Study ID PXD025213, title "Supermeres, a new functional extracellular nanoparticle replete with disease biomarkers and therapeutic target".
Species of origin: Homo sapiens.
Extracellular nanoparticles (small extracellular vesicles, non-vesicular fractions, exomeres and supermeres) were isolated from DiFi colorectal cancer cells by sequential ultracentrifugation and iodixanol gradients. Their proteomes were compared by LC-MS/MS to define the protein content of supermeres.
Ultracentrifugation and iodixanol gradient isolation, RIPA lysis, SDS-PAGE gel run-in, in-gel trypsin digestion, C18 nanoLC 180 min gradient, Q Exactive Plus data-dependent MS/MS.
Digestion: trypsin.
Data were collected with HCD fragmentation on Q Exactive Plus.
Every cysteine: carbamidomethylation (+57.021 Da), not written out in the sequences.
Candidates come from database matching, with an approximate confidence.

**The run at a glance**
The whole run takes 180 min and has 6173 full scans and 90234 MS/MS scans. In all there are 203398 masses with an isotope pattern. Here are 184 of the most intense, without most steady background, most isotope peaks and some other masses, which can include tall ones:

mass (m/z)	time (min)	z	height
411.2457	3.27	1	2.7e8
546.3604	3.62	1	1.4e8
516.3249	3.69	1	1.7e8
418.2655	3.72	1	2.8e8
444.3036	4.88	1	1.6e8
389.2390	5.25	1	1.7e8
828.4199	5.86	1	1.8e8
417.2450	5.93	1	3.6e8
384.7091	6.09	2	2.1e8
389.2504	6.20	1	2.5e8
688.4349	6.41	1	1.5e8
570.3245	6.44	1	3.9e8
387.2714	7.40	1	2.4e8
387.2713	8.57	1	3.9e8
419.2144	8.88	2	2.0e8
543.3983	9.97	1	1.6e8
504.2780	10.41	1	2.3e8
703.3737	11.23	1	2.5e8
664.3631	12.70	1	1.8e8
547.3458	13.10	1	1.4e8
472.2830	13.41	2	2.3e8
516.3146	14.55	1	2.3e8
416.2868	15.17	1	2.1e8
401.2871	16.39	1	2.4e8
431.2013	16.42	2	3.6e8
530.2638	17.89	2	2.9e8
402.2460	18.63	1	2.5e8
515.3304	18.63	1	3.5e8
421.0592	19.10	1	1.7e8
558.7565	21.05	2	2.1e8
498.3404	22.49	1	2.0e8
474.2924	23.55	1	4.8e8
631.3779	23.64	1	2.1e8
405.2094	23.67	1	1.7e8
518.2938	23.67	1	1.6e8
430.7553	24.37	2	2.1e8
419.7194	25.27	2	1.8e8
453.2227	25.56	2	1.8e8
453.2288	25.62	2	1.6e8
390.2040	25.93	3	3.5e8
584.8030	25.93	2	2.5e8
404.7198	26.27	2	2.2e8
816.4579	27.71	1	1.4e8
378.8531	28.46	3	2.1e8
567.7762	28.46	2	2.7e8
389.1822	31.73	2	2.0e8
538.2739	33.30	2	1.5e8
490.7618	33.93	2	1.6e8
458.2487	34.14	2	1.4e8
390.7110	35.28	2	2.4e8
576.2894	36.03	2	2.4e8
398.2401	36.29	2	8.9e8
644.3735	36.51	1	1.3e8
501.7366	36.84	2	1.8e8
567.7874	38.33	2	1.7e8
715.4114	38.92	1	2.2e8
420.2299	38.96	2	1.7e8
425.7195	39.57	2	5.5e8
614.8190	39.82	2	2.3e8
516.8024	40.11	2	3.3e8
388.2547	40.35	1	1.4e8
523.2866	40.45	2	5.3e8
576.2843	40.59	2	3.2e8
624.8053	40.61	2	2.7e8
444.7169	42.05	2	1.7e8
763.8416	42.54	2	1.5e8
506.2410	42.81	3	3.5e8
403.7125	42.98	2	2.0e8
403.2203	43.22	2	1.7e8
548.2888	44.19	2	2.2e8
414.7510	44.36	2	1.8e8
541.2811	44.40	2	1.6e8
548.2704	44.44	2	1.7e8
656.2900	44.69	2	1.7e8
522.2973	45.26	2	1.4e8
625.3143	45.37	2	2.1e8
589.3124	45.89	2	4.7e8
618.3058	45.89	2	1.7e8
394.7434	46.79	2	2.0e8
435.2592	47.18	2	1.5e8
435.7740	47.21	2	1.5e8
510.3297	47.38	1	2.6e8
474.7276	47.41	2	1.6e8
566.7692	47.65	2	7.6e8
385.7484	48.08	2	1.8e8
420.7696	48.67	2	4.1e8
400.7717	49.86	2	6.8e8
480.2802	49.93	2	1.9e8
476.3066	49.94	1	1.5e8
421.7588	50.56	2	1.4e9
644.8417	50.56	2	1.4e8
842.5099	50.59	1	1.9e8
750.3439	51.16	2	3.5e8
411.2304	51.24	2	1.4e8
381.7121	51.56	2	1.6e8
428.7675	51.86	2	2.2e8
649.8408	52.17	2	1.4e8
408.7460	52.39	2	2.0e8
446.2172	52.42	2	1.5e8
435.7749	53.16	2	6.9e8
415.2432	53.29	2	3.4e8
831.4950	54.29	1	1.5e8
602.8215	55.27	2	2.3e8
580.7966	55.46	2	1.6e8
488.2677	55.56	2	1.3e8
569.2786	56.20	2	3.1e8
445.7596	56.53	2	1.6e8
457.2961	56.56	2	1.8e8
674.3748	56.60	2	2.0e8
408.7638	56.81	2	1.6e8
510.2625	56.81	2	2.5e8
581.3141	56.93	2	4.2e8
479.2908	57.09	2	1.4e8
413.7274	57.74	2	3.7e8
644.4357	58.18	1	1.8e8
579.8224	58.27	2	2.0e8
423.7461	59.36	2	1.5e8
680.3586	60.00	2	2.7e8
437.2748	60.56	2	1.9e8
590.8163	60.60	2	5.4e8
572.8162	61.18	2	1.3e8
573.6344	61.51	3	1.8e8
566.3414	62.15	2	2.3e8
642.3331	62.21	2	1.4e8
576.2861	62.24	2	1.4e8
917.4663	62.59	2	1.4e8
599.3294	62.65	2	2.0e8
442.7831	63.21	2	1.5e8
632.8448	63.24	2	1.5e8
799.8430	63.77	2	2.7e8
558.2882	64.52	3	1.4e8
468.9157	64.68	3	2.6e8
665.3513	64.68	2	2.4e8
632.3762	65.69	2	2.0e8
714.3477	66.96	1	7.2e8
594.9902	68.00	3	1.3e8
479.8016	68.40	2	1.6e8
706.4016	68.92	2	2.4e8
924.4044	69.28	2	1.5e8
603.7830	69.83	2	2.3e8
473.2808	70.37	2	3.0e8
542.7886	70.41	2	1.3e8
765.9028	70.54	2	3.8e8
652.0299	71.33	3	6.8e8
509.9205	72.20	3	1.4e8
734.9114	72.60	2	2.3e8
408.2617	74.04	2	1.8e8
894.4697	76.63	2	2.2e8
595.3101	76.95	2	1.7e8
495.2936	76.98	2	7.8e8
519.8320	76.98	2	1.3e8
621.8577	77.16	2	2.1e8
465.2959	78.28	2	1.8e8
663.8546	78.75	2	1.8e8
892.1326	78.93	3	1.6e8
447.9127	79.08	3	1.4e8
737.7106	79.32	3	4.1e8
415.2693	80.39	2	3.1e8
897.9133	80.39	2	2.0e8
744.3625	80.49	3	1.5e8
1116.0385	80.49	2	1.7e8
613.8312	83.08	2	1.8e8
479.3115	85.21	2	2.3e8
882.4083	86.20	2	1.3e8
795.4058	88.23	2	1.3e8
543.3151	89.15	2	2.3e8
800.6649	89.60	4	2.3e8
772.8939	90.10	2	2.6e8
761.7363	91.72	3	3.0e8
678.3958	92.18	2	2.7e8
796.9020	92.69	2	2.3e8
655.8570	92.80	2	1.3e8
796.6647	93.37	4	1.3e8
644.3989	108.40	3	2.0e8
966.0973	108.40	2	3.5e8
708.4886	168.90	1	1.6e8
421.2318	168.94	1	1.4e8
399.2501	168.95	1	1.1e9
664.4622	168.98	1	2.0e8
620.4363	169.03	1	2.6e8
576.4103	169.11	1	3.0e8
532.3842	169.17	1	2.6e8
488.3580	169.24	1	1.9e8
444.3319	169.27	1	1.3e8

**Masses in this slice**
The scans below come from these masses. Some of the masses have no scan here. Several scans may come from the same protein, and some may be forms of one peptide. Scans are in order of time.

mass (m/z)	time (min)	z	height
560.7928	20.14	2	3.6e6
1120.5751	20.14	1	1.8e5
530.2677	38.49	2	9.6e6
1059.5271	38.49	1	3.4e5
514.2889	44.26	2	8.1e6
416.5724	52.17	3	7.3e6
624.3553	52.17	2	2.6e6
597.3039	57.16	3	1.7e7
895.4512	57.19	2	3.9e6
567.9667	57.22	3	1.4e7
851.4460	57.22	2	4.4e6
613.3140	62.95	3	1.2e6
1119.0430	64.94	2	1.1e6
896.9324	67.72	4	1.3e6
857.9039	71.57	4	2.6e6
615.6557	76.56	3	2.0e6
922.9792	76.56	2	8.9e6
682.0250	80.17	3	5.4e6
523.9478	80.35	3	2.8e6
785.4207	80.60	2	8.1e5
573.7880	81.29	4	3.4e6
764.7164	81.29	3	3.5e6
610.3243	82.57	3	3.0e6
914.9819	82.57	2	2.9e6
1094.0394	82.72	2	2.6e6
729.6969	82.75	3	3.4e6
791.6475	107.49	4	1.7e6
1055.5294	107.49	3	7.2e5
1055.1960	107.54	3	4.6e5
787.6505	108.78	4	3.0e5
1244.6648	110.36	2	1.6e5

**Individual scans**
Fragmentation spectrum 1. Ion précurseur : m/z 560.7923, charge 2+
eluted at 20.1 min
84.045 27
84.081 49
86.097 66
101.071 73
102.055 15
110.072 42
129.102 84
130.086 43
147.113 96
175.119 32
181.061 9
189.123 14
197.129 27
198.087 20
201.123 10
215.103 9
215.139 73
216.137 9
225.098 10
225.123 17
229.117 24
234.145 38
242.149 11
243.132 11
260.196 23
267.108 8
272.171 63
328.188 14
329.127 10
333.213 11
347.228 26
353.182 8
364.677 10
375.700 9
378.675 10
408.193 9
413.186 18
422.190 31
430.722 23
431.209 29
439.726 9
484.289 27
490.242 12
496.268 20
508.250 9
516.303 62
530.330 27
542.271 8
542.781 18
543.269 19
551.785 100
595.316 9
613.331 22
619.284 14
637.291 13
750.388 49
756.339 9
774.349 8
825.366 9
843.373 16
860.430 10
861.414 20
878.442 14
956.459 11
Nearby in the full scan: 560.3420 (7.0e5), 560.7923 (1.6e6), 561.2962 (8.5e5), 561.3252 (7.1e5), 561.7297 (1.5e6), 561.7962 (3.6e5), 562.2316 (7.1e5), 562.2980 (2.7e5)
Call: ELQHEHSLK - near certain, 99%
Ions assigned:
84.045	E-H2O immonium
84.081	K-NH3 immonium
86.097	L/I immonium
101.071	Q immonium
102.055	a1
110.072	H immonium
129.102	y1-H2O
130.086	y1-NH3
147.113	y1
201.123	int SL
215.139	a2
225.098	int HS
225.123	b2-H2O
242.149	int LQ
243.132	b2
260.196	y2
267.108	int HE
347.228	y3
353.182	b3-H2O
375.700	y6^2
378.675	b6-H2O^2
422.190	b7-H2O^2
430.722	y7-H2O^2
431.209	y7-NH3^2
439.726	y7^2
484.289	y4
490.242	b4-H2O
496.268	y8^2
508.250	b4
551.785	precursor-H2O^2
595.316	y5-H2O
613.331	y5
619.284	b5-H2O
637.291	b5
750.388	y6
756.339	b6-H2O
774.349	b6
843.373	b7-H2O
860.430	y7-H2O
861.414	y7-NH3
878.442	y7
956.459	b8-H2O

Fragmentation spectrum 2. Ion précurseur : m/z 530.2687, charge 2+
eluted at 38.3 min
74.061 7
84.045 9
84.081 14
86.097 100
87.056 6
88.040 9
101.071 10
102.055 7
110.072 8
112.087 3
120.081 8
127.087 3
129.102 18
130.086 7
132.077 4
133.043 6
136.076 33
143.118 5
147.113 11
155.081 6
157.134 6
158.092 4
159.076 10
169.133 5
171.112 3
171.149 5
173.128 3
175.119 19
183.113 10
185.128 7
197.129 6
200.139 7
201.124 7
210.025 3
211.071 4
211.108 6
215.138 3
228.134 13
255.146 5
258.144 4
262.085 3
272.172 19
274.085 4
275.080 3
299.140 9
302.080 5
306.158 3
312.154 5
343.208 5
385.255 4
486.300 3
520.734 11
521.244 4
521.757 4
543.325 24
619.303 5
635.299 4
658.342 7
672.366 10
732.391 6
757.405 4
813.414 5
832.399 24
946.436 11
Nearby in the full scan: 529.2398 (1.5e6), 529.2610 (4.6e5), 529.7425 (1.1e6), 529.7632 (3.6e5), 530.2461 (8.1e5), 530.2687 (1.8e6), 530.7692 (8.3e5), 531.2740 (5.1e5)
Call: INCEGTIPR - near certain, 99%
Ions assigned:
74.061	T immonium
84.045	E-H2O immonium
86.097	L/I immonium
87.056	N immonium
102.055	E immonium
112.087	R-NH3 immonium
133.043	C(cam) immonium
158.092	y1-NH3
159.076	int GT
175.119	y1
197.129	int TI-H2O
200.139	a2
211.108	b2-NH3
215.138	int TI
228.134	b2
255.146	y2-NH3
272.172	y2
275.080	int NC
385.255	y3
486.300	y4
521.757	precursor-NH3^2
543.325	y5
672.366	y6
832.399	y7
946.436	y8

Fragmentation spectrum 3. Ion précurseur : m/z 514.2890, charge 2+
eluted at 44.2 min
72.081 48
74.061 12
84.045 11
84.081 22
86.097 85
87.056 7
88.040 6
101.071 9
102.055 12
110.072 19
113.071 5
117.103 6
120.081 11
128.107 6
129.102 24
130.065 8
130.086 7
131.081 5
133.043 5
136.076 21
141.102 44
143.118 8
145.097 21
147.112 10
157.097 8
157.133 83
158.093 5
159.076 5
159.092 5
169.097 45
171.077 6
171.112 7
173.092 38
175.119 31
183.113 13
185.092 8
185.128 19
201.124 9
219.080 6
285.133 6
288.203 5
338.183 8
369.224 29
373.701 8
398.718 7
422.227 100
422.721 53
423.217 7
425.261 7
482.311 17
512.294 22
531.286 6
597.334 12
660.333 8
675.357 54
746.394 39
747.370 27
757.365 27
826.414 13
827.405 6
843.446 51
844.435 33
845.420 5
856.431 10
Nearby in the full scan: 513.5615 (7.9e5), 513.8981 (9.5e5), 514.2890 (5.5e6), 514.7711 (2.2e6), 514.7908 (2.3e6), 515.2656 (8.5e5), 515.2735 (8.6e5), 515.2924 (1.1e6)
Call: AIPAYSHLR - near certain, 99%
Ions assigned:
86.097	L/I immonium
110.072	H immonium
136.076	Y immonium
141.102	int PA-CO
157.133	a2
158.093	y1-NH3
169.097	int PA
175.119	y1
185.128	b2
288.203	y2
338.183	y5^2
373.701	y6^2
422.227	y7^2
425.261	y3
512.294	y4
675.357	y5
746.394	y6
826.414	y7-NH3
843.446	y7

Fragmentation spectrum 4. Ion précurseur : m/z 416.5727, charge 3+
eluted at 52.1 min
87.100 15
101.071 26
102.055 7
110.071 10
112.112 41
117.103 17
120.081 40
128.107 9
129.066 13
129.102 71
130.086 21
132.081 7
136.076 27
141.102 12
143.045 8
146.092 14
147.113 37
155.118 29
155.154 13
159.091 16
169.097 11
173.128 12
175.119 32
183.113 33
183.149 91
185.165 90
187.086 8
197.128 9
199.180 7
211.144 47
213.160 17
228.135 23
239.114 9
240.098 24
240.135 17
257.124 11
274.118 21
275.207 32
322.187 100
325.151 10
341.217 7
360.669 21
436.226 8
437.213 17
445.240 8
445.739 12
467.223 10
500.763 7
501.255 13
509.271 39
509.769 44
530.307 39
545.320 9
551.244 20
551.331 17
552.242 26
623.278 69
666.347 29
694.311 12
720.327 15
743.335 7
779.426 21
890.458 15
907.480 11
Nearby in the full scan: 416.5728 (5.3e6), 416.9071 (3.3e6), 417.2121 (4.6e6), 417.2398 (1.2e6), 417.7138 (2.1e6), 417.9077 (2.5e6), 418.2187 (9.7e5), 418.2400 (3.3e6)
Call: IVQQLDFEKK - near certain, 99%
Ions assigned:
101.071	Q immonium
102.055	E immonium
120.081	F immonium
129.102	y1-H2O
130.086	y1-NH3
147.113	y1
185.165	a2
213.160	b2
275.207	y2
341.217	b3
445.240	y7-H2O^2
445.739	y7-NH3^2
509.271	y8-H2O^2
509.769	y8-NH3^2
666.347	y5
779.426	y6
890.458	y7-NH3
907.480	y7

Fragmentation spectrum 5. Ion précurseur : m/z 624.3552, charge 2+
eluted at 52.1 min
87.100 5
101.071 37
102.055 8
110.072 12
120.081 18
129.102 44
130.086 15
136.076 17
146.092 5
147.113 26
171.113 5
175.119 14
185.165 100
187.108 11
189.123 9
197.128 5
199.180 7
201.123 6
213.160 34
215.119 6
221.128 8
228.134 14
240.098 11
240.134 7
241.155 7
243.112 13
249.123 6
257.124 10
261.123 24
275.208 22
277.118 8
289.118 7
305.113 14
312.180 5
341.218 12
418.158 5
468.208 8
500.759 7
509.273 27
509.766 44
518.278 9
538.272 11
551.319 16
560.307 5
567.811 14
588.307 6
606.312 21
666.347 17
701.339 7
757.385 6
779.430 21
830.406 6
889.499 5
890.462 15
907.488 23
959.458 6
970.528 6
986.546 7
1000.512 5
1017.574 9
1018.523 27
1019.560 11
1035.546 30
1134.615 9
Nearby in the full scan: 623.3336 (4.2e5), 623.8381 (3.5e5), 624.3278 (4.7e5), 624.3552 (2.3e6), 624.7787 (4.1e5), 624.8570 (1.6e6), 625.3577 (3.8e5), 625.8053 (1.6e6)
Same neutral mass as scan 4, in a different charge state and at about the same time. Recurring here: scan 4's b2, b3, y1, y2, y5, y6 and y7.
Call: IVQQLDFEKK - near certain, 99%
Ions assigned:
101.071	Q immonium
102.055	E immonium
120.081	F immonium
129.102	y1-H2O
130.086	y1-NH3
147.113	y1
185.165	a2
213.160	b2
228.134	int VQ
249.123	int FE-CO
257.124	int QQ
275.208	y2
277.118	int FE
341.218	b3
509.273	y8-H2O^2
509.766	y8-NH3^2
518.278	y8^2
551.319	y4
567.811	y9^2
666.347	y5
779.430	y6
890.462	y7-NH3
907.488	y7
1018.523	y8-NH3
1035.546	y8
1134.615	y9

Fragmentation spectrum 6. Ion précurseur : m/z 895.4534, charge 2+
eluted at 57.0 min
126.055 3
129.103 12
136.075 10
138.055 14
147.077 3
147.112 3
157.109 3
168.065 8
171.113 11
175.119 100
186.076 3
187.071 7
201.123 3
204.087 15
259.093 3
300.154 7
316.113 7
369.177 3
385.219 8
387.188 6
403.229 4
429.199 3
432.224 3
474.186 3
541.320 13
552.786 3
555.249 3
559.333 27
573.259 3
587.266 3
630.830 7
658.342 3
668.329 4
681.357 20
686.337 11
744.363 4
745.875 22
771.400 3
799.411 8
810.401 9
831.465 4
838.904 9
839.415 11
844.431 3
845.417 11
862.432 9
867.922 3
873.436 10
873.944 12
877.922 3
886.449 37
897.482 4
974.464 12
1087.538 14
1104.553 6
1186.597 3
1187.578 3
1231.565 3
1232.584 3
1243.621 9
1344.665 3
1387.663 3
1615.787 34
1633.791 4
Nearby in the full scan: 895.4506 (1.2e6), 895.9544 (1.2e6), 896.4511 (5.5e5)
Call: IGEETGVIETSDRLDR - near certain, 99%
Ions assigned:
157.109	y1-H2O
171.113	b2
175.119	y1
187.071	int GE
259.093	int EE
300.154	b3
316.113	int GEE
385.219	y3-H2O
387.188	int ETGV
403.229	y3
429.199	b4
541.320	y4-H2O
552.786	y9^2
559.333	y4
587.266	b6
630.830	y11^2
658.342	a7
668.329	b7-H2O
681.357	y12^2
686.337	b7
744.363	y6-NH3
745.875	y13^2
799.411	b8
810.401	y14^2
838.904	y15^2
844.431	y7-H2O
845.417	y7-NH3
862.432	y7
886.449	precursor-H2O^2
974.464	y8-NH3
1087.538	y9-NH3
1104.553	y9
1186.597	y10-NH3
1231.565	b12
1243.621	y11-NH3
1344.665	y12-NH3
1387.663	b13
1615.787	b15

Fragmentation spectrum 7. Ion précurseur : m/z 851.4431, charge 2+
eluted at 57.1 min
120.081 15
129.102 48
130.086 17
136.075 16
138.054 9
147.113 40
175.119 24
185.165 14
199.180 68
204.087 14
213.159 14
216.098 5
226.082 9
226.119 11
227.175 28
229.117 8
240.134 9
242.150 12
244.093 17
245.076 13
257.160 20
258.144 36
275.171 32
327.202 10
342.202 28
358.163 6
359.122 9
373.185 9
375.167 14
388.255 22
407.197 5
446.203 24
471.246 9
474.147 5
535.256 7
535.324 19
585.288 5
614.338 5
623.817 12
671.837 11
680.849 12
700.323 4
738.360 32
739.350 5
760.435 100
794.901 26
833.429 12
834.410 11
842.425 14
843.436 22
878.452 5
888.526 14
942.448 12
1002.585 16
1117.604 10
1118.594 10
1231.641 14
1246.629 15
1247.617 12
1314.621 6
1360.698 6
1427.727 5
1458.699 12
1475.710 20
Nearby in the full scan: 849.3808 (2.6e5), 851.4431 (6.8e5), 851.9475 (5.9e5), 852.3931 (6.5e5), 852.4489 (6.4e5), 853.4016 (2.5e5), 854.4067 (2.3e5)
Call: ILDENDNKPQFLQK - near certain, 99%
Ions assigned:
120.081	F immonium
129.102	y1-H2O
130.086	y1-NH3
147.113	y1
199.180	a2
216.098	int EN-CO
226.082	int EN-H2O
226.119	int PQ
227.175	b2
229.117	int LD
242.150	int LQ
244.093	int EN
245.076	int DE
257.160	y2-H2O
258.144	y2-NH3
275.171	y2
342.202	b3
358.163	int LDE
359.122	int DEN
373.185	int PQF
388.255	y3
471.246	b4
474.147	int DEND
535.324	y4
585.288	b5
671.837	y11-H2O^2
680.849	y11^2
700.323	b6
738.360	y12^2
760.435	y6
794.901	y13^2
888.526	y7
942.448	b8
1002.585	y8
1117.604	y9
1231.641	y10
1314.621	b11
1360.698	y11
1427.727	b12
1458.699	y12-NH3
1475.710	y12

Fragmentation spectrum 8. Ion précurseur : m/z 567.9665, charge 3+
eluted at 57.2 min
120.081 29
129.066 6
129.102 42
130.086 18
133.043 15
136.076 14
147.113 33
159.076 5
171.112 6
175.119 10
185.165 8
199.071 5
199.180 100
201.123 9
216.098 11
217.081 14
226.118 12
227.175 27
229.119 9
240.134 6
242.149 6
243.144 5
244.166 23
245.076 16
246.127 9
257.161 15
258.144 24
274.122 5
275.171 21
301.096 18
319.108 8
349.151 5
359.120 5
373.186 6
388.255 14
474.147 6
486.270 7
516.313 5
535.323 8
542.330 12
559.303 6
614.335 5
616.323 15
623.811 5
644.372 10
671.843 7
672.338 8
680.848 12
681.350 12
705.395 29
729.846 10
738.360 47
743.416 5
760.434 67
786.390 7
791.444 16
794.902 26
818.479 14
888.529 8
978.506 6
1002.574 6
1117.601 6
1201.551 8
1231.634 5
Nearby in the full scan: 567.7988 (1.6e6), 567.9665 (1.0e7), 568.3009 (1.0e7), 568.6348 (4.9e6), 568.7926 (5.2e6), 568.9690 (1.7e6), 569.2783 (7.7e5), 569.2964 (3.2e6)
The same neutral mass as scan 7, at another charge and at about the same time. The peaks in common include scan 7's y6, y7, y8, y9, y10, y11^2, y12^2 and y13^2.
Call: ILDENDNKPQFLQK - near certain, 99%
Ions assigned:
120.081	F immonium
129.102	y1-H2O
130.086	y1-NH3
147.113	y1
199.180	a2
201.123	int LD-CO
217.081	int DE-CO
226.118	int PQ
227.175	b2
229.119	int LD
242.149	int LQ
243.144	int NK
245.076	int DE
257.161	y2-H2O
258.144	y2-NH3
275.171	y2
359.120	int DEN
373.186	int PQF
388.255	y3
474.147	int DEND
486.270	int PQFL
535.323	y4
559.303	y9^2
616.323	y10^2
671.843	y11-H2O^2
672.338	y11-NH3^2
680.848	y11^2
681.350	y11^2 iso1
729.846	y12-NH3^2
738.360	y12^2
743.416	y6-NH3
760.434	y6
786.390	y13-NH3^2
794.902	y13^2
888.529	y7
1002.574	y8
1117.601	y9
1231.634	y10
Probably mixed in: ASCLYGQLPK [z=2] - b2 159.076, y2 244.166, b3 319.108, y5 542.330, y6 705.395, y7 818.479, y8 978.506

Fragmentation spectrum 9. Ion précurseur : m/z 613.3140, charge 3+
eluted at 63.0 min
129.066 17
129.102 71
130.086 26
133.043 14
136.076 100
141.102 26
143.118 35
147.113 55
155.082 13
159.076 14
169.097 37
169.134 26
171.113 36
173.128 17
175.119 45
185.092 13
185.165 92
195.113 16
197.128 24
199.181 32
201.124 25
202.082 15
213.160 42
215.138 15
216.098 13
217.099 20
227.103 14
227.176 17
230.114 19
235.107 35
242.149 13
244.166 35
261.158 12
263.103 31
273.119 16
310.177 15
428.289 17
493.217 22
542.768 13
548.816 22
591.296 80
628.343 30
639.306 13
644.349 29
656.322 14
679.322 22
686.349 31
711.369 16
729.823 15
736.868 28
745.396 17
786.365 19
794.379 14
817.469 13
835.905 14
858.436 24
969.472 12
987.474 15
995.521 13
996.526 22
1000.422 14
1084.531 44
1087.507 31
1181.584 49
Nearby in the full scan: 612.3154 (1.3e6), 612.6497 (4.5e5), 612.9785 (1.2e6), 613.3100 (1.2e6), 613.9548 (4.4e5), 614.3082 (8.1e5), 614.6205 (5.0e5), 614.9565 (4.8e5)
Call: VLGANSNPPEFTQTAYK at M+1 - very likely, 85%; VLGAN(deam)SNPPEFTQTAYK - long shot, 5%; VLGANSN(deam)PPEFTQTAYK - long shot, 5%
Ions assigned (first sequence):
129.102	y1-H2O
130.086	y1-NH3
136.076	Y immonium
147.113	y1
185.165	a2
213.160	b2
242.149	int LGA
273.119	int ANS
310.177	y2
542.768	y9^2
591.296	y10^2
639.306	b7-NH3
711.369	y6
858.436	y7
969.472	y8-H2O
987.474	y8
1084.531	y9
1181.584	y10

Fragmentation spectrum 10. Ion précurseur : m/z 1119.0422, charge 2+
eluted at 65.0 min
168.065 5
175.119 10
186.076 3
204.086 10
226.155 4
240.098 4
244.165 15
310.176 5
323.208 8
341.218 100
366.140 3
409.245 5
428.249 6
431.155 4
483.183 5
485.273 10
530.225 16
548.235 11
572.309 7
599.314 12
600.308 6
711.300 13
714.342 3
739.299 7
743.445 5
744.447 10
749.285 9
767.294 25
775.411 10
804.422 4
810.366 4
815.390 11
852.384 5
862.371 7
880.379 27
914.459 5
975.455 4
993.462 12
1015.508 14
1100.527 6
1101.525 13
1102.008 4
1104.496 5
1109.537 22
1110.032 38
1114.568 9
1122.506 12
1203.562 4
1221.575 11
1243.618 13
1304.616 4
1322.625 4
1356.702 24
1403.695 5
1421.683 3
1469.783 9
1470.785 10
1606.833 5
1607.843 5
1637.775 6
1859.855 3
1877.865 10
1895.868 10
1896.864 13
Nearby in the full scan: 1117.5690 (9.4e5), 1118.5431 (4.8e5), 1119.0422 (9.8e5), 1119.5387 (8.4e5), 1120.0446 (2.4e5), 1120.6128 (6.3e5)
Call: EQQDEHILEVTVTDNGSPPK at M+1 - near certain, 99%
Ions assigned:
226.155	y2-H2O
240.098	b2-H2O
244.165	y2
323.208	y3-H2O
341.218	y3
428.249	y4
483.183	b4-H2O
485.273	y5
599.314	y6
714.342	y7
739.299	a6
749.285	b6-H2O
767.294	b6
815.390	y8
852.384	a7
862.371	b7-H2O
880.379	b7
914.459	y9
975.455	b8-H2O
993.462	b8
1015.508	y10
1104.496	b9-H2O
1109.537	precursor-H2O^2
1110.032	precursor-NH3^2
1114.568	y11
1122.506	b9
1203.562	b10-H2O
1221.575	b10
1243.618	y12
1304.616	b11-H2O
1322.625	b11
1356.702	y13
1421.683	b12
1469.783	y14
1470.785	y14 iso1
1606.833	y15
1607.843	y15 iso1
1637.775	b14
1877.865	b17-H2O
1895.868	b17
1896.864	b17 iso1

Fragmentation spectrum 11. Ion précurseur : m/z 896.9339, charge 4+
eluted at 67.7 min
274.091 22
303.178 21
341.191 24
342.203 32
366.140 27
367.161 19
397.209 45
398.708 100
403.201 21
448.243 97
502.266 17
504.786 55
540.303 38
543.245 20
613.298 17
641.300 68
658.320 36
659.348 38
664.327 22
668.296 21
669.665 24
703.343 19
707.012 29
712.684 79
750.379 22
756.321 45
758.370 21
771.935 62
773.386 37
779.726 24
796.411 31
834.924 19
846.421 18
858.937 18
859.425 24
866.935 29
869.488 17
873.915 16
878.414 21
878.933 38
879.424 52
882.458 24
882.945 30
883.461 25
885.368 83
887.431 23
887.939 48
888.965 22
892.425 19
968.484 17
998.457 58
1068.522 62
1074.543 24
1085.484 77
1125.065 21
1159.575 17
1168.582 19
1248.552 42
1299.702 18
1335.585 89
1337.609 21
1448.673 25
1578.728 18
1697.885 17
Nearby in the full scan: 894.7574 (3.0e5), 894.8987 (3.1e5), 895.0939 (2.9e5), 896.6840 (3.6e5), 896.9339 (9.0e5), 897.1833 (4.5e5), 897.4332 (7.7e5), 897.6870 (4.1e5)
Call: REPLYHVIATDKDEGPNAEISYSIEDGNEHGK at M+1 - near certain, 99%
Ions assigned:
341.191	y3
398.708	b6^2
448.243	b7^2
504.786	b8^2
540.303	b9^2
543.245	y10^2
641.300	y6
659.348	b5
668.296	y12^2
669.665	b18^3
712.684	b19^3
750.379	b20^3
756.321	y7
796.411	b6
885.368	y8
892.425	precursor-NH3^4
968.484	b17^2
998.457	y9
1068.522	b19^2
1085.484	y10
1125.065	b20^2
1159.575	b21-H2O^2
1168.582	b21^2
1248.552	y11
1335.585	y12
1448.673	y13

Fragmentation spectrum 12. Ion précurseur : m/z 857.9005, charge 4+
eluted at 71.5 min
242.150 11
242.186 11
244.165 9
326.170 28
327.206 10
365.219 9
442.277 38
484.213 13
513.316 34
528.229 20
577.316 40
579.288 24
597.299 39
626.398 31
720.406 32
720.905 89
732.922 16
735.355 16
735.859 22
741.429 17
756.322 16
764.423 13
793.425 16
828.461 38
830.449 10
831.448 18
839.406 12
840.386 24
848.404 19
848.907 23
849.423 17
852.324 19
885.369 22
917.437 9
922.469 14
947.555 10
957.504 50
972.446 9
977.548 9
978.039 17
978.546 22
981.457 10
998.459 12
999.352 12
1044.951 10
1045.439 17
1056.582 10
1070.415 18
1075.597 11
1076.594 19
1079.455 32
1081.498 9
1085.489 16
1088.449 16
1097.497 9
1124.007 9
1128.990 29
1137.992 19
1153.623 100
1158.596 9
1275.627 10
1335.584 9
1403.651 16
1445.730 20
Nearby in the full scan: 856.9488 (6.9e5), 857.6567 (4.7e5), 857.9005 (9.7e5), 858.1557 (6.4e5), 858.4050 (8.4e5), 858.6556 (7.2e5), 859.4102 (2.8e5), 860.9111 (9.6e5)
Call: EPLYHVIATDKDEGPN(deam)AEISYSIEDGNEHGK - long shot, 35%; EPLYHVIATDKDEGPNAEISYSIEDGNEHGK at M+1 - long shot, 20%; another sequence or form - toss-up, 45%
Ions assigned (first sequence):
756.322	y7
885.369	y8
917.437	b17-H2O^2
998.459	y9
1085.489	y10
1335.584	y12

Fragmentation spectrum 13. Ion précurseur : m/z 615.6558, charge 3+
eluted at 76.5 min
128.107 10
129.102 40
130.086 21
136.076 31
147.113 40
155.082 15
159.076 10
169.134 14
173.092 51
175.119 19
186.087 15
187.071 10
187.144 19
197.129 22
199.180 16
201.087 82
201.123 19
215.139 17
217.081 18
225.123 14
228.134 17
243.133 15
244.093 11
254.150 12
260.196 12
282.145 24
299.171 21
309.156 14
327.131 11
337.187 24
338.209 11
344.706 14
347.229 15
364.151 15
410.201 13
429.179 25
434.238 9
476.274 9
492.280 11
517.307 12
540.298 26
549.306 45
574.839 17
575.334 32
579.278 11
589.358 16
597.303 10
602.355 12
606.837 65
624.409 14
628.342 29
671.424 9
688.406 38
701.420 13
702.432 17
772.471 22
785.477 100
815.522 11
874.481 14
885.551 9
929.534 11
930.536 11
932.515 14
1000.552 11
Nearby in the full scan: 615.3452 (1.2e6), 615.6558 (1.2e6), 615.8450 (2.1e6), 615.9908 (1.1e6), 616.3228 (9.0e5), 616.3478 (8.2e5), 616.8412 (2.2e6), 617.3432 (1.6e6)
Call: AEISEFAPPNTPVVM(ox)VK - very likely, 90%
Ions assigned:
129.102	y1-H2O
130.086	y1-NH3
147.113	y1
173.092	a2
201.087	b2
309.156	int PPN
344.706	y6^2
364.151	int SEF
410.201	int PPNT
492.280	y4
517.307	y10-CH4SO^2
540.298	y10-H2O^2
549.306	y10^2
624.409	y6-CH4SO
688.406	y6
1000.552	y9

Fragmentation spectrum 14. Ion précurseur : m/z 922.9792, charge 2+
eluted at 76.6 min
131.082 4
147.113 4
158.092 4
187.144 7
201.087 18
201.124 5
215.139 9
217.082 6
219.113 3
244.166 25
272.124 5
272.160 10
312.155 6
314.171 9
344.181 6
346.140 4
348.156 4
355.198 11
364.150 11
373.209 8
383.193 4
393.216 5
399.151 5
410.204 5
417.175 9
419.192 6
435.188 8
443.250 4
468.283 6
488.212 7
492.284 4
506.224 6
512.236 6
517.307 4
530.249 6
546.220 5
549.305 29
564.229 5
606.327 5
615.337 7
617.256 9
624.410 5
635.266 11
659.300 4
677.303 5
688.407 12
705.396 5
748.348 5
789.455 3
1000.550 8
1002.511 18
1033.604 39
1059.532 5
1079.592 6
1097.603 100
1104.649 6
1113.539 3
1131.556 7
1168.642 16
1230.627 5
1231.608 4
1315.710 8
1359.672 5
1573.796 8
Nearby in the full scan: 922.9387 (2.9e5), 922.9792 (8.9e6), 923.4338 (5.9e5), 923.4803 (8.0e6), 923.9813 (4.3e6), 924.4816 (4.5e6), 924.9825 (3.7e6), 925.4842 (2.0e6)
The same neutral mass as scan 13, at another charge and at about the same time. The peaks in common include that scan's b2, y1, y4, y6, y9 and y10^2.
Call: AEISEFAPPNTPVVM(ox)VK - near certain, 99%
Ions assigned:
147.113	y1
201.087	b2
201.124	int IS
217.082	int SE
219.113	int FA
314.171	b3
346.140	int SEF-H2O
348.156	int EFA
364.150	int SEF
383.193	b4-H2O
393.216	y3
410.204	int PPNT
435.188	int SEFA
443.250	y8-H2O^2
492.284	y4
512.236	b5-H2O
517.307	y10-CH4SO^2
530.249	b5
549.305	y10^2
606.327	int PPNTPV
624.410	y6-CH4SO
659.300	b6-H2O
688.407	y6
748.348	b7
789.455	y7
1000.550	y9
1033.604	y10-CH4SO
1079.592	y10-H2O
1097.603	y10
1104.649	y11-CH4SO
1168.642	y11
1315.710	y12

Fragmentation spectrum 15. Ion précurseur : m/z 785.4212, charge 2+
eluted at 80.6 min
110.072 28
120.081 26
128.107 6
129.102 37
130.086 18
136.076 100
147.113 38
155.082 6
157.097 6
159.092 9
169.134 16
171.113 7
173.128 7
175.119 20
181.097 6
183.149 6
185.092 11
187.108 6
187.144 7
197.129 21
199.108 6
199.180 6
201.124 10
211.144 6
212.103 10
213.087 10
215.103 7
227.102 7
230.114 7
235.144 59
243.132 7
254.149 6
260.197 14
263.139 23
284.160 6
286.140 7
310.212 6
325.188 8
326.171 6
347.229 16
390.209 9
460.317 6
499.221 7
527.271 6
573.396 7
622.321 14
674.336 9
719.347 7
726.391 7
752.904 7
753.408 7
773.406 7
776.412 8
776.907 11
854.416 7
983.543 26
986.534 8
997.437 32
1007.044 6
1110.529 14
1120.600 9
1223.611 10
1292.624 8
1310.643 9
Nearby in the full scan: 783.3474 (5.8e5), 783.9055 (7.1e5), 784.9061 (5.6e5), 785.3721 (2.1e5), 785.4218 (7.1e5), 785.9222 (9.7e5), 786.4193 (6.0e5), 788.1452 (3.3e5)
Call: RFSAAGEYDILSIK - very likely, 90%
Ions assigned:
120.081	F immonium
129.102	y1-H2O
130.086	y1-NH3
136.076	Y immonium
147.113	y1
212.103	int SAA-H2O
230.114	int SAA
260.197	y2
347.229	y3
460.317	y4
499.221	b9^2
573.396	y5
719.347	b7
776.412	precursor-H2O^2
776.907	precursor-NH3^2
997.437	b9
1110.529	b10
1223.611	b11
1292.624	b12-H2O
1310.643	b12

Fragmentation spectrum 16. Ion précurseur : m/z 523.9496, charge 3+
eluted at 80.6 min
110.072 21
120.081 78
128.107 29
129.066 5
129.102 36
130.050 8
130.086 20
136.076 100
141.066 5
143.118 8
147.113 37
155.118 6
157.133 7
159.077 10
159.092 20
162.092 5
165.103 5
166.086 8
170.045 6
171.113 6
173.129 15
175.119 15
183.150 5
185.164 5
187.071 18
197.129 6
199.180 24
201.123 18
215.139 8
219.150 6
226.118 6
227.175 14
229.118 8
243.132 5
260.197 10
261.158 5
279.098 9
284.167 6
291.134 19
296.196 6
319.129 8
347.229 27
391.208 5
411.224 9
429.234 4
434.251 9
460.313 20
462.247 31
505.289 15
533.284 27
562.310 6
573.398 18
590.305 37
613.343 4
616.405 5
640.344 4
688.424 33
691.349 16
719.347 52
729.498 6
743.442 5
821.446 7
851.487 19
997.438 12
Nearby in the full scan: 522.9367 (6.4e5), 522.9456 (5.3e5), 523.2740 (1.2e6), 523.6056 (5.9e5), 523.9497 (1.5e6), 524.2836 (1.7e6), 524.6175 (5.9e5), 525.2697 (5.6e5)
The same neutral mass as scan 15, at another charge and at about the same time. Recurring here: scan 15's b7, b9, y1, y2, y3, y4 and y5.
Call: RFSAAGEYDILSIK - near certain, 99%
Ions assigned:
120.081	F immonium
129.066	int AG
129.102	y1-H2O
130.086	y1-NH3
136.076	Y immonium
141.066	int SA-H2O
147.113	y1
159.077	int SA
173.129	int LS-CO
187.071	int GE
199.180	int IL-CO
201.123	int LS
227.175	int IL
229.118	int DI
260.197	y2
279.098	int YD
347.229	y3
391.208	b3
429.234	int DILS
434.251	a4
460.313	y4
462.247	b4
505.289	a5
533.284	b5
562.310	a6
573.398	y5
590.305	b6
688.424	y6
691.349	a7
719.347	b7
851.487	y7
997.438	b9

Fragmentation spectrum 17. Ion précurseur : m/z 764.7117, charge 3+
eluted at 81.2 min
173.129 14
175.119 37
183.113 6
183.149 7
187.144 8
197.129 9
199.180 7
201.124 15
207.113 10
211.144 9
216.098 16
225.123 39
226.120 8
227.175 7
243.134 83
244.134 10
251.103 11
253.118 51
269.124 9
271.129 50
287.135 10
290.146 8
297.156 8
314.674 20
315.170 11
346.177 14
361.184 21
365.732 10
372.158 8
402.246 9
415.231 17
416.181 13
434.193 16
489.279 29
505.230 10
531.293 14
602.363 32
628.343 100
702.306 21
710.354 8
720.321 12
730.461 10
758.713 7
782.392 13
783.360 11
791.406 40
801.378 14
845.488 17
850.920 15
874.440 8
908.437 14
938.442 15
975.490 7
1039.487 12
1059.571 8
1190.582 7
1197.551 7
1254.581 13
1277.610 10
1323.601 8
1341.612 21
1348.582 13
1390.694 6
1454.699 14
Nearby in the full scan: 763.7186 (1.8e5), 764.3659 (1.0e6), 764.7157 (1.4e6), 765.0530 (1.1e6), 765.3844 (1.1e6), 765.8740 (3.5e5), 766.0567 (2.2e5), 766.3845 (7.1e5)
Call: YSLLDHGEGNFDVDKLSGAVR - near certain, 99%
Ions assigned:
175.119	y1
216.098	int SGA
251.103	b2
346.177	b3-H2O
365.732	y7^2
402.246	y4
489.279	y5
602.363	y6
710.354	y20^3
730.461	y7
758.713	precursor-H2O^3
782.392	y15^2
845.488	y8
850.920	y16^2
908.437	y17^2
1059.571	y10
1348.582	b12

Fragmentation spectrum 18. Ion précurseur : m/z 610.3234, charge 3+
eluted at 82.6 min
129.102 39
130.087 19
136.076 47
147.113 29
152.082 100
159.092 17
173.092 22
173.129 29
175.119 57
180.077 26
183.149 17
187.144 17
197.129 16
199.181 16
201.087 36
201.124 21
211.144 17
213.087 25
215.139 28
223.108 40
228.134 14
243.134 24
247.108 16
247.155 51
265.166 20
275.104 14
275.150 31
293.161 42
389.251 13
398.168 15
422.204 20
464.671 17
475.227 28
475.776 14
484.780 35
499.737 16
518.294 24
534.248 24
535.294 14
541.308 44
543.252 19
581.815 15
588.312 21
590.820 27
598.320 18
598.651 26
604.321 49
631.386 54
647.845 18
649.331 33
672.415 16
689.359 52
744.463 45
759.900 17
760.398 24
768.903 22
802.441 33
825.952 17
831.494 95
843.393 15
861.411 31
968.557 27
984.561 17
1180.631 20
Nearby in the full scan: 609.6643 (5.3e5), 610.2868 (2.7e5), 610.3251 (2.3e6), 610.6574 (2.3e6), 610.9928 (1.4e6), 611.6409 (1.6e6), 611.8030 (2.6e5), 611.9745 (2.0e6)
Compared with scan 14, the neutral mass is about 16.00 Da lighter. Shared peaks include scan 14's b2 and y1. Moved by the same mass, divided by the ion's charge: scan 14's y6 to 672.415, y9 to 984.561, y10^2 to 541.308.
Call: AEISEFAPPNTPVVMVK - very likely, 90%
Ions assigned:
129.102	y1-H2O
130.087	y1-NH3
147.113	y1
173.092	a2
201.087	b2
541.308	y10^2
604.321	precursor-H2O^3
672.415	y6
984.561	y9

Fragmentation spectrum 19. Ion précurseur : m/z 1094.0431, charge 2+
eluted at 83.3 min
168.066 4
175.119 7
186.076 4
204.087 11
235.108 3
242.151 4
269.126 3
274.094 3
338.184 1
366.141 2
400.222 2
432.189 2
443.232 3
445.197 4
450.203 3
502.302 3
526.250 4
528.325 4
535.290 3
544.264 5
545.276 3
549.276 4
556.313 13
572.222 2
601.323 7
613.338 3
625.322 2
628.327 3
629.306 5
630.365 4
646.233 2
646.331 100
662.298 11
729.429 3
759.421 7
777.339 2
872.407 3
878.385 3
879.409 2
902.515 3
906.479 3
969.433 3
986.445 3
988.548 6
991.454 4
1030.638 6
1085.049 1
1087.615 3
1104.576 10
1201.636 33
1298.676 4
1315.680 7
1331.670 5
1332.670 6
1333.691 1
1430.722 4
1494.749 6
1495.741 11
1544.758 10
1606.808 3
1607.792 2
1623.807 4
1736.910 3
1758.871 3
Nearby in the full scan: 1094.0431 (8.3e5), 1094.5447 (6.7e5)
Call: VSLEDVNDNPPTFIPPNYR - near certain, 99%
Ions assigned:
175.119	y1
338.184	y2
443.232	int PPTF
445.197	int SLED
526.250	b5-H2O
544.264	b5
549.276	y4
556.313	int PPTFI
601.323	y10^2
625.322	b6-H2O
629.306	y5-NH3
646.331	y5
759.421	y6
872.407	b8
906.479	y7
969.433	b9-NH3
986.445	b9
1085.049	precursor-H2O^2
1104.576	y9
1201.636	y10
1298.676	y11-NH3
1315.680	y11
1430.722	y12
1544.758	y13
1758.871	y15

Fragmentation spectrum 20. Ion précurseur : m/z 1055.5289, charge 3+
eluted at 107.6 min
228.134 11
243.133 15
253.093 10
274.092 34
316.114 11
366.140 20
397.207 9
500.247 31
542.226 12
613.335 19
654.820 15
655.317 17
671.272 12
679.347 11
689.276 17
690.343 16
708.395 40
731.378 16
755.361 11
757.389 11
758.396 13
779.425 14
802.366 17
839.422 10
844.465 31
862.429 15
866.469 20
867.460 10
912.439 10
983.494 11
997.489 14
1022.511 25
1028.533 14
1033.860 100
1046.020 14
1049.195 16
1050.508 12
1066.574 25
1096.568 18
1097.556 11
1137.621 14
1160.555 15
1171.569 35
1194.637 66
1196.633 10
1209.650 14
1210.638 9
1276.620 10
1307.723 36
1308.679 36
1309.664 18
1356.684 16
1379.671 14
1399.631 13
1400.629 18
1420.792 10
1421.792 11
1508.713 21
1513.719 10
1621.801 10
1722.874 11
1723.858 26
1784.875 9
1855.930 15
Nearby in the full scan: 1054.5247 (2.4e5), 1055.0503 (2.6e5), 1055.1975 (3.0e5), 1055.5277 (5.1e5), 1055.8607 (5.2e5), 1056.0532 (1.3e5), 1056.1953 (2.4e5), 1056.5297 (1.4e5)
Call: VREDLPEGTVIM(ox)WLEAHDPDLGQSGQVR at M+1 - near certain, 98%
Ions assigned:
397.207	int LPEG
500.247	b4
613.335	b5
654.820	y12^2
655.317	y12^2 iso1
690.343	y13^2
731.378	y7
839.422	b7
844.465	y8
997.489	b9
1033.860	precursor-CH4SO^3
1049.195	precursor-H2O^3
1096.568	b10
1160.555	b20^2
1171.569	y11
1209.650	b11
1356.684	b12
1379.671	y13
1508.713	y14
1621.801	y15
1784.875	b15
1855.930	b16

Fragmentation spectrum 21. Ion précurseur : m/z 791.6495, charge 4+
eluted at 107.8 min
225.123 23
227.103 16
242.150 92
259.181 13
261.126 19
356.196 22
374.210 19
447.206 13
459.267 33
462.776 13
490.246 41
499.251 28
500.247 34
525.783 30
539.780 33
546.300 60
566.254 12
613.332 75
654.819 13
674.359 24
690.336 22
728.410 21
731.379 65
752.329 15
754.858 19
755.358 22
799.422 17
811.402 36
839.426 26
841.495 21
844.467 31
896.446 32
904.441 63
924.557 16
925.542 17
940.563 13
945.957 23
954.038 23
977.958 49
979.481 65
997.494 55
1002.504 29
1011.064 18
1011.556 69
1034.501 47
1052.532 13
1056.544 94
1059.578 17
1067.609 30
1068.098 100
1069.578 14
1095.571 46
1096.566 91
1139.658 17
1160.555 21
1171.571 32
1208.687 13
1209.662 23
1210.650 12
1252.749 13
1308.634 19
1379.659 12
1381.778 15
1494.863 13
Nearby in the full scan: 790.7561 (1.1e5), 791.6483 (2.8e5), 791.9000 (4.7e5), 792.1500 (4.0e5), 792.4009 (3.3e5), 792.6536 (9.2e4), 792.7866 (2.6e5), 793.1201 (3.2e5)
Call: VREDLPEGTVIM(ox)WLEAHDPDLGQSGQVR - near certain, 99%
Ions assigned:
227.103	int PE
261.126	int IM(ox)
447.206	int IM(ox)W
459.267	y4
490.246	b9-H2O^2
499.251	b9^2
500.247	b4
539.780	b10-H2O^2
546.300	y5
613.332	b5
654.819	y12^2
674.359	y6
690.336	y13^2
731.379	y7
754.858	y14^2
755.358	y14^2 iso1
811.402	y15^2
839.426	b7
844.467	y8
896.446	b8
904.441	y16^2
945.957	y17-CH4SO^2
977.958	y17^2
979.481	b9-H2O
997.494	b9
1002.504	y18-CH4SO^2
1034.501	y18^2
1056.544	y10
1096.566	b10
1160.555	b20^2
1171.571	y11
1308.634	y12
1379.659	y13

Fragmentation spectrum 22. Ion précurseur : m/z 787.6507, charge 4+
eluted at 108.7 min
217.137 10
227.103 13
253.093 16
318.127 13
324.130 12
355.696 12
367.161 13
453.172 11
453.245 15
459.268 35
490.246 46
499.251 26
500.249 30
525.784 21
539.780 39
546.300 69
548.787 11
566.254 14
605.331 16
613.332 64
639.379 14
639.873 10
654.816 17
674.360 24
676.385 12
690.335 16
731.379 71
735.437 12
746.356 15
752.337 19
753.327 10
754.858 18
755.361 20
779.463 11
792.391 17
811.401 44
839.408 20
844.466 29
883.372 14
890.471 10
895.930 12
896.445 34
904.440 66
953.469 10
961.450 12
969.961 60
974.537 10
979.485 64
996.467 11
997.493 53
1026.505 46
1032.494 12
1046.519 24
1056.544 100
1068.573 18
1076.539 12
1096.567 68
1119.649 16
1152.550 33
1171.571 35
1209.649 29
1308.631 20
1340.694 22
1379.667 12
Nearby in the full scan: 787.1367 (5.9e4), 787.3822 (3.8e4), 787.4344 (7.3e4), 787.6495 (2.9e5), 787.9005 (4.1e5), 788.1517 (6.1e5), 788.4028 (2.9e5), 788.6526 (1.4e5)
Relative to scan 21, the neutral mass is about 16.00 Da lighter. Shared peaks include scan 21's y11, y12, y12^2, y13, y13^2, y14^2, y15^2 and y16^2. Moved by the same mass, divided by the ion's charge: scan 21's b20^2 to 1152.550, y17^2 to 969.961, y18^2 to 1026.505.
Call: VREDLPEGTVIMWLEAHDPDLGQSGQVR - near certain, 99%
Ions assigned:
227.103	int PE
253.093	int HD
318.127	int MW
324.130	int AHD
355.696	b6^2
453.172	int EAHD
459.268	y4
490.246	b9-H2O^2
499.251	b9^2
500.249	b4
539.780	b10-H2O^2
546.300	y5
548.787	b10^2
605.331	b11^2
613.332	b5
654.816	y12^2
674.360	y6
690.335	y13^2
731.379	y7
754.858	y14^2
755.361	y14^2 iso1
811.401	y15^2
844.466	y8
895.930	y16-NH3^2
896.445	b8
904.440	y16^2
961.450	y17-NH3^2
969.961	y17^2
979.485	b9-H2O
997.493	b9
1026.505	y18^2
1046.519	b18^2
1056.544	y10
1068.573	a10
1096.567	b10
1152.550	b20^2
1171.571	y11
1209.649	b11
1308.631	y12
1340.694	b12
1379.667	y13

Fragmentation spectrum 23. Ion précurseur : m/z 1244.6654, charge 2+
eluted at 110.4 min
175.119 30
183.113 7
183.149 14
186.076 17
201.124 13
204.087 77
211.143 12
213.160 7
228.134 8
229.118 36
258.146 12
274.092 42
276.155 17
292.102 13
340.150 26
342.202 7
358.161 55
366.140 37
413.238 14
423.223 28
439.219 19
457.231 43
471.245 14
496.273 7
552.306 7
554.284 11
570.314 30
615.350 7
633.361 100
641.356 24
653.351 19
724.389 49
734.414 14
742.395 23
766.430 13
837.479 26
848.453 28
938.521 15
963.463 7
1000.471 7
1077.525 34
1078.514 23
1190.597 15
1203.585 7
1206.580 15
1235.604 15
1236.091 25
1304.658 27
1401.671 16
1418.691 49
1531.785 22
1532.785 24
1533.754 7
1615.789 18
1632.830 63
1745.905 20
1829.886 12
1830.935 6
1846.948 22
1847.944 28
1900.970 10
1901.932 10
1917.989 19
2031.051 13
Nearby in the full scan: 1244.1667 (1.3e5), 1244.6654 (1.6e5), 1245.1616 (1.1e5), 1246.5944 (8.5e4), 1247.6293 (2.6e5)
Call: EVEVLATITLNNLNDNTPLFEK at M+1 - near certain, 99%
Ions assigned:
183.149	int PL-CO
201.124	a2
211.143	int PL
213.160	int VL
228.134	int LN
229.118	b2
258.146	y2-H2O
276.155	y2
340.150	b3-H2O
342.202	int EVL
358.161	b3
413.238	int EVLA
423.223	y3
439.219	b4-H2O
457.231	b4
552.306	b5-H2O
570.314	b5
615.350	y5-H2O
633.361	y5
641.356	b6
724.389	b7-H2O
734.414	y6
742.395	b7
837.479	b8-H2O
848.453	y7
938.521	b9-H2O
963.463	y8
1077.525	y9
1190.597	y10
1304.658	y11
1401.671	y12-NH3
1418.691	y12
1531.785	y13
1532.785	y13 iso1
1615.789	y14-NH3
1632.830	y14
1745.905	y15
1846.948	y16
1847.944	y16 iso1
1900.970	y17-NH3
1917.989	y17
2031.051	y18

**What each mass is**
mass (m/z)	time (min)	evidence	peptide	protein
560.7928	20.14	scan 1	ELQHEHSLK	FAT1
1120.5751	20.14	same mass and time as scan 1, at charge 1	ELQHEHSLK	FAT1
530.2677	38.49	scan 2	INCEGTIPR	FAT1
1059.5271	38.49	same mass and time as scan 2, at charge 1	INCEGTIPR	FAT1
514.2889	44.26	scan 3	AIPAYSHLR	FAT1
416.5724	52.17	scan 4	IVQQLDFEKK	FAT1
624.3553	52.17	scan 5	IVQQLDFEKK	FAT1
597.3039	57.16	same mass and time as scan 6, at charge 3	IGEETGVIETSDRLDR	FAT1
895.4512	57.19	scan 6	IGEETGVIETSDRLDR	FAT1
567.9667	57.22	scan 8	ILDENDNKPQFLQK	FAT1
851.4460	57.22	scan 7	ILDENDNKPQFLQK	FAT1
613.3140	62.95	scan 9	VLGANSNPPEFTQTAYK at M+1	FAT1
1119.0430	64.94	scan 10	EQQDEHILEVTVTDNGSPPK at M+1	FAT1
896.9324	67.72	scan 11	REPLYHVIATDKDEGPNAEISYSIEDGNEHGK at M+1	FAT1
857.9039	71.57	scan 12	EPLYHVIATDKDEGPN(deam)AEISYSIEDGNEHGK (only a guess)	FAT1, if the peptide is right
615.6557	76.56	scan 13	AEISEFAPPNTPVVM(ox)VK	FAT1
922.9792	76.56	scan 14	AEISEFAPPNTPVVM(ox)VK	FAT1
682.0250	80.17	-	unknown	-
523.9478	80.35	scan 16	RFSAAGEYDILSIK	FAT1
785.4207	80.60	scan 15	RFSAAGEYDILSIK	FAT1
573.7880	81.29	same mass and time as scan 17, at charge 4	YSLLDHGEGNFDVDKLSGAVR	FAT1
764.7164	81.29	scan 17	YSLLDHGEGNFDVDKLSGAVR	FAT1
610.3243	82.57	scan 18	AEISEFAPPNTPVVMVK	FAT1
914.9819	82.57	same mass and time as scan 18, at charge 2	AEISEFAPPNTPVVMVK	FAT1
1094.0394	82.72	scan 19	VSLEDVNDNPPTFIPPNYR	FAT1
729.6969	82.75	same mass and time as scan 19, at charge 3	VSLEDVNDNPPTFIPPNYR	FAT1
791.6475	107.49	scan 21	VREDLPEGTVIM(ox)WLEAHDPDLGQSGQVR	FAT1
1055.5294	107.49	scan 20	VREDLPEGTVIM(ox)WLEAHDPDLGQSGQVR at M+1	FAT1
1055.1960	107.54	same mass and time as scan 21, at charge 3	VREDLPEGTVIM(ox)WLEAHDPDLGQSGQVR	FAT1
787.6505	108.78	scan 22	VREDLPEGTVIMWLEAHDPDLGQSGQVR	FAT1
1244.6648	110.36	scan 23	EVEVLATITLNNLNDNTPLFEK at M+1	FAT1

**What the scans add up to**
- Scans 1, 2, 3, 4, 5, 6, 7, 8, 9, 10, 11, 13, 14, 15, 16, 17, 18, 19, 20, 21, 22 and 23: 15 peptides of Protocadherin Fat 1 (FAT1, Q14517). These scans cover residues 374-399, 453-469, 550-580, 886-894, 915-933, 936-994, 1084-1099, 1206-1225, 1235-1248, 1268-1299 and 1313-1326 of its 4588 residues. Scan 12 may belong here too.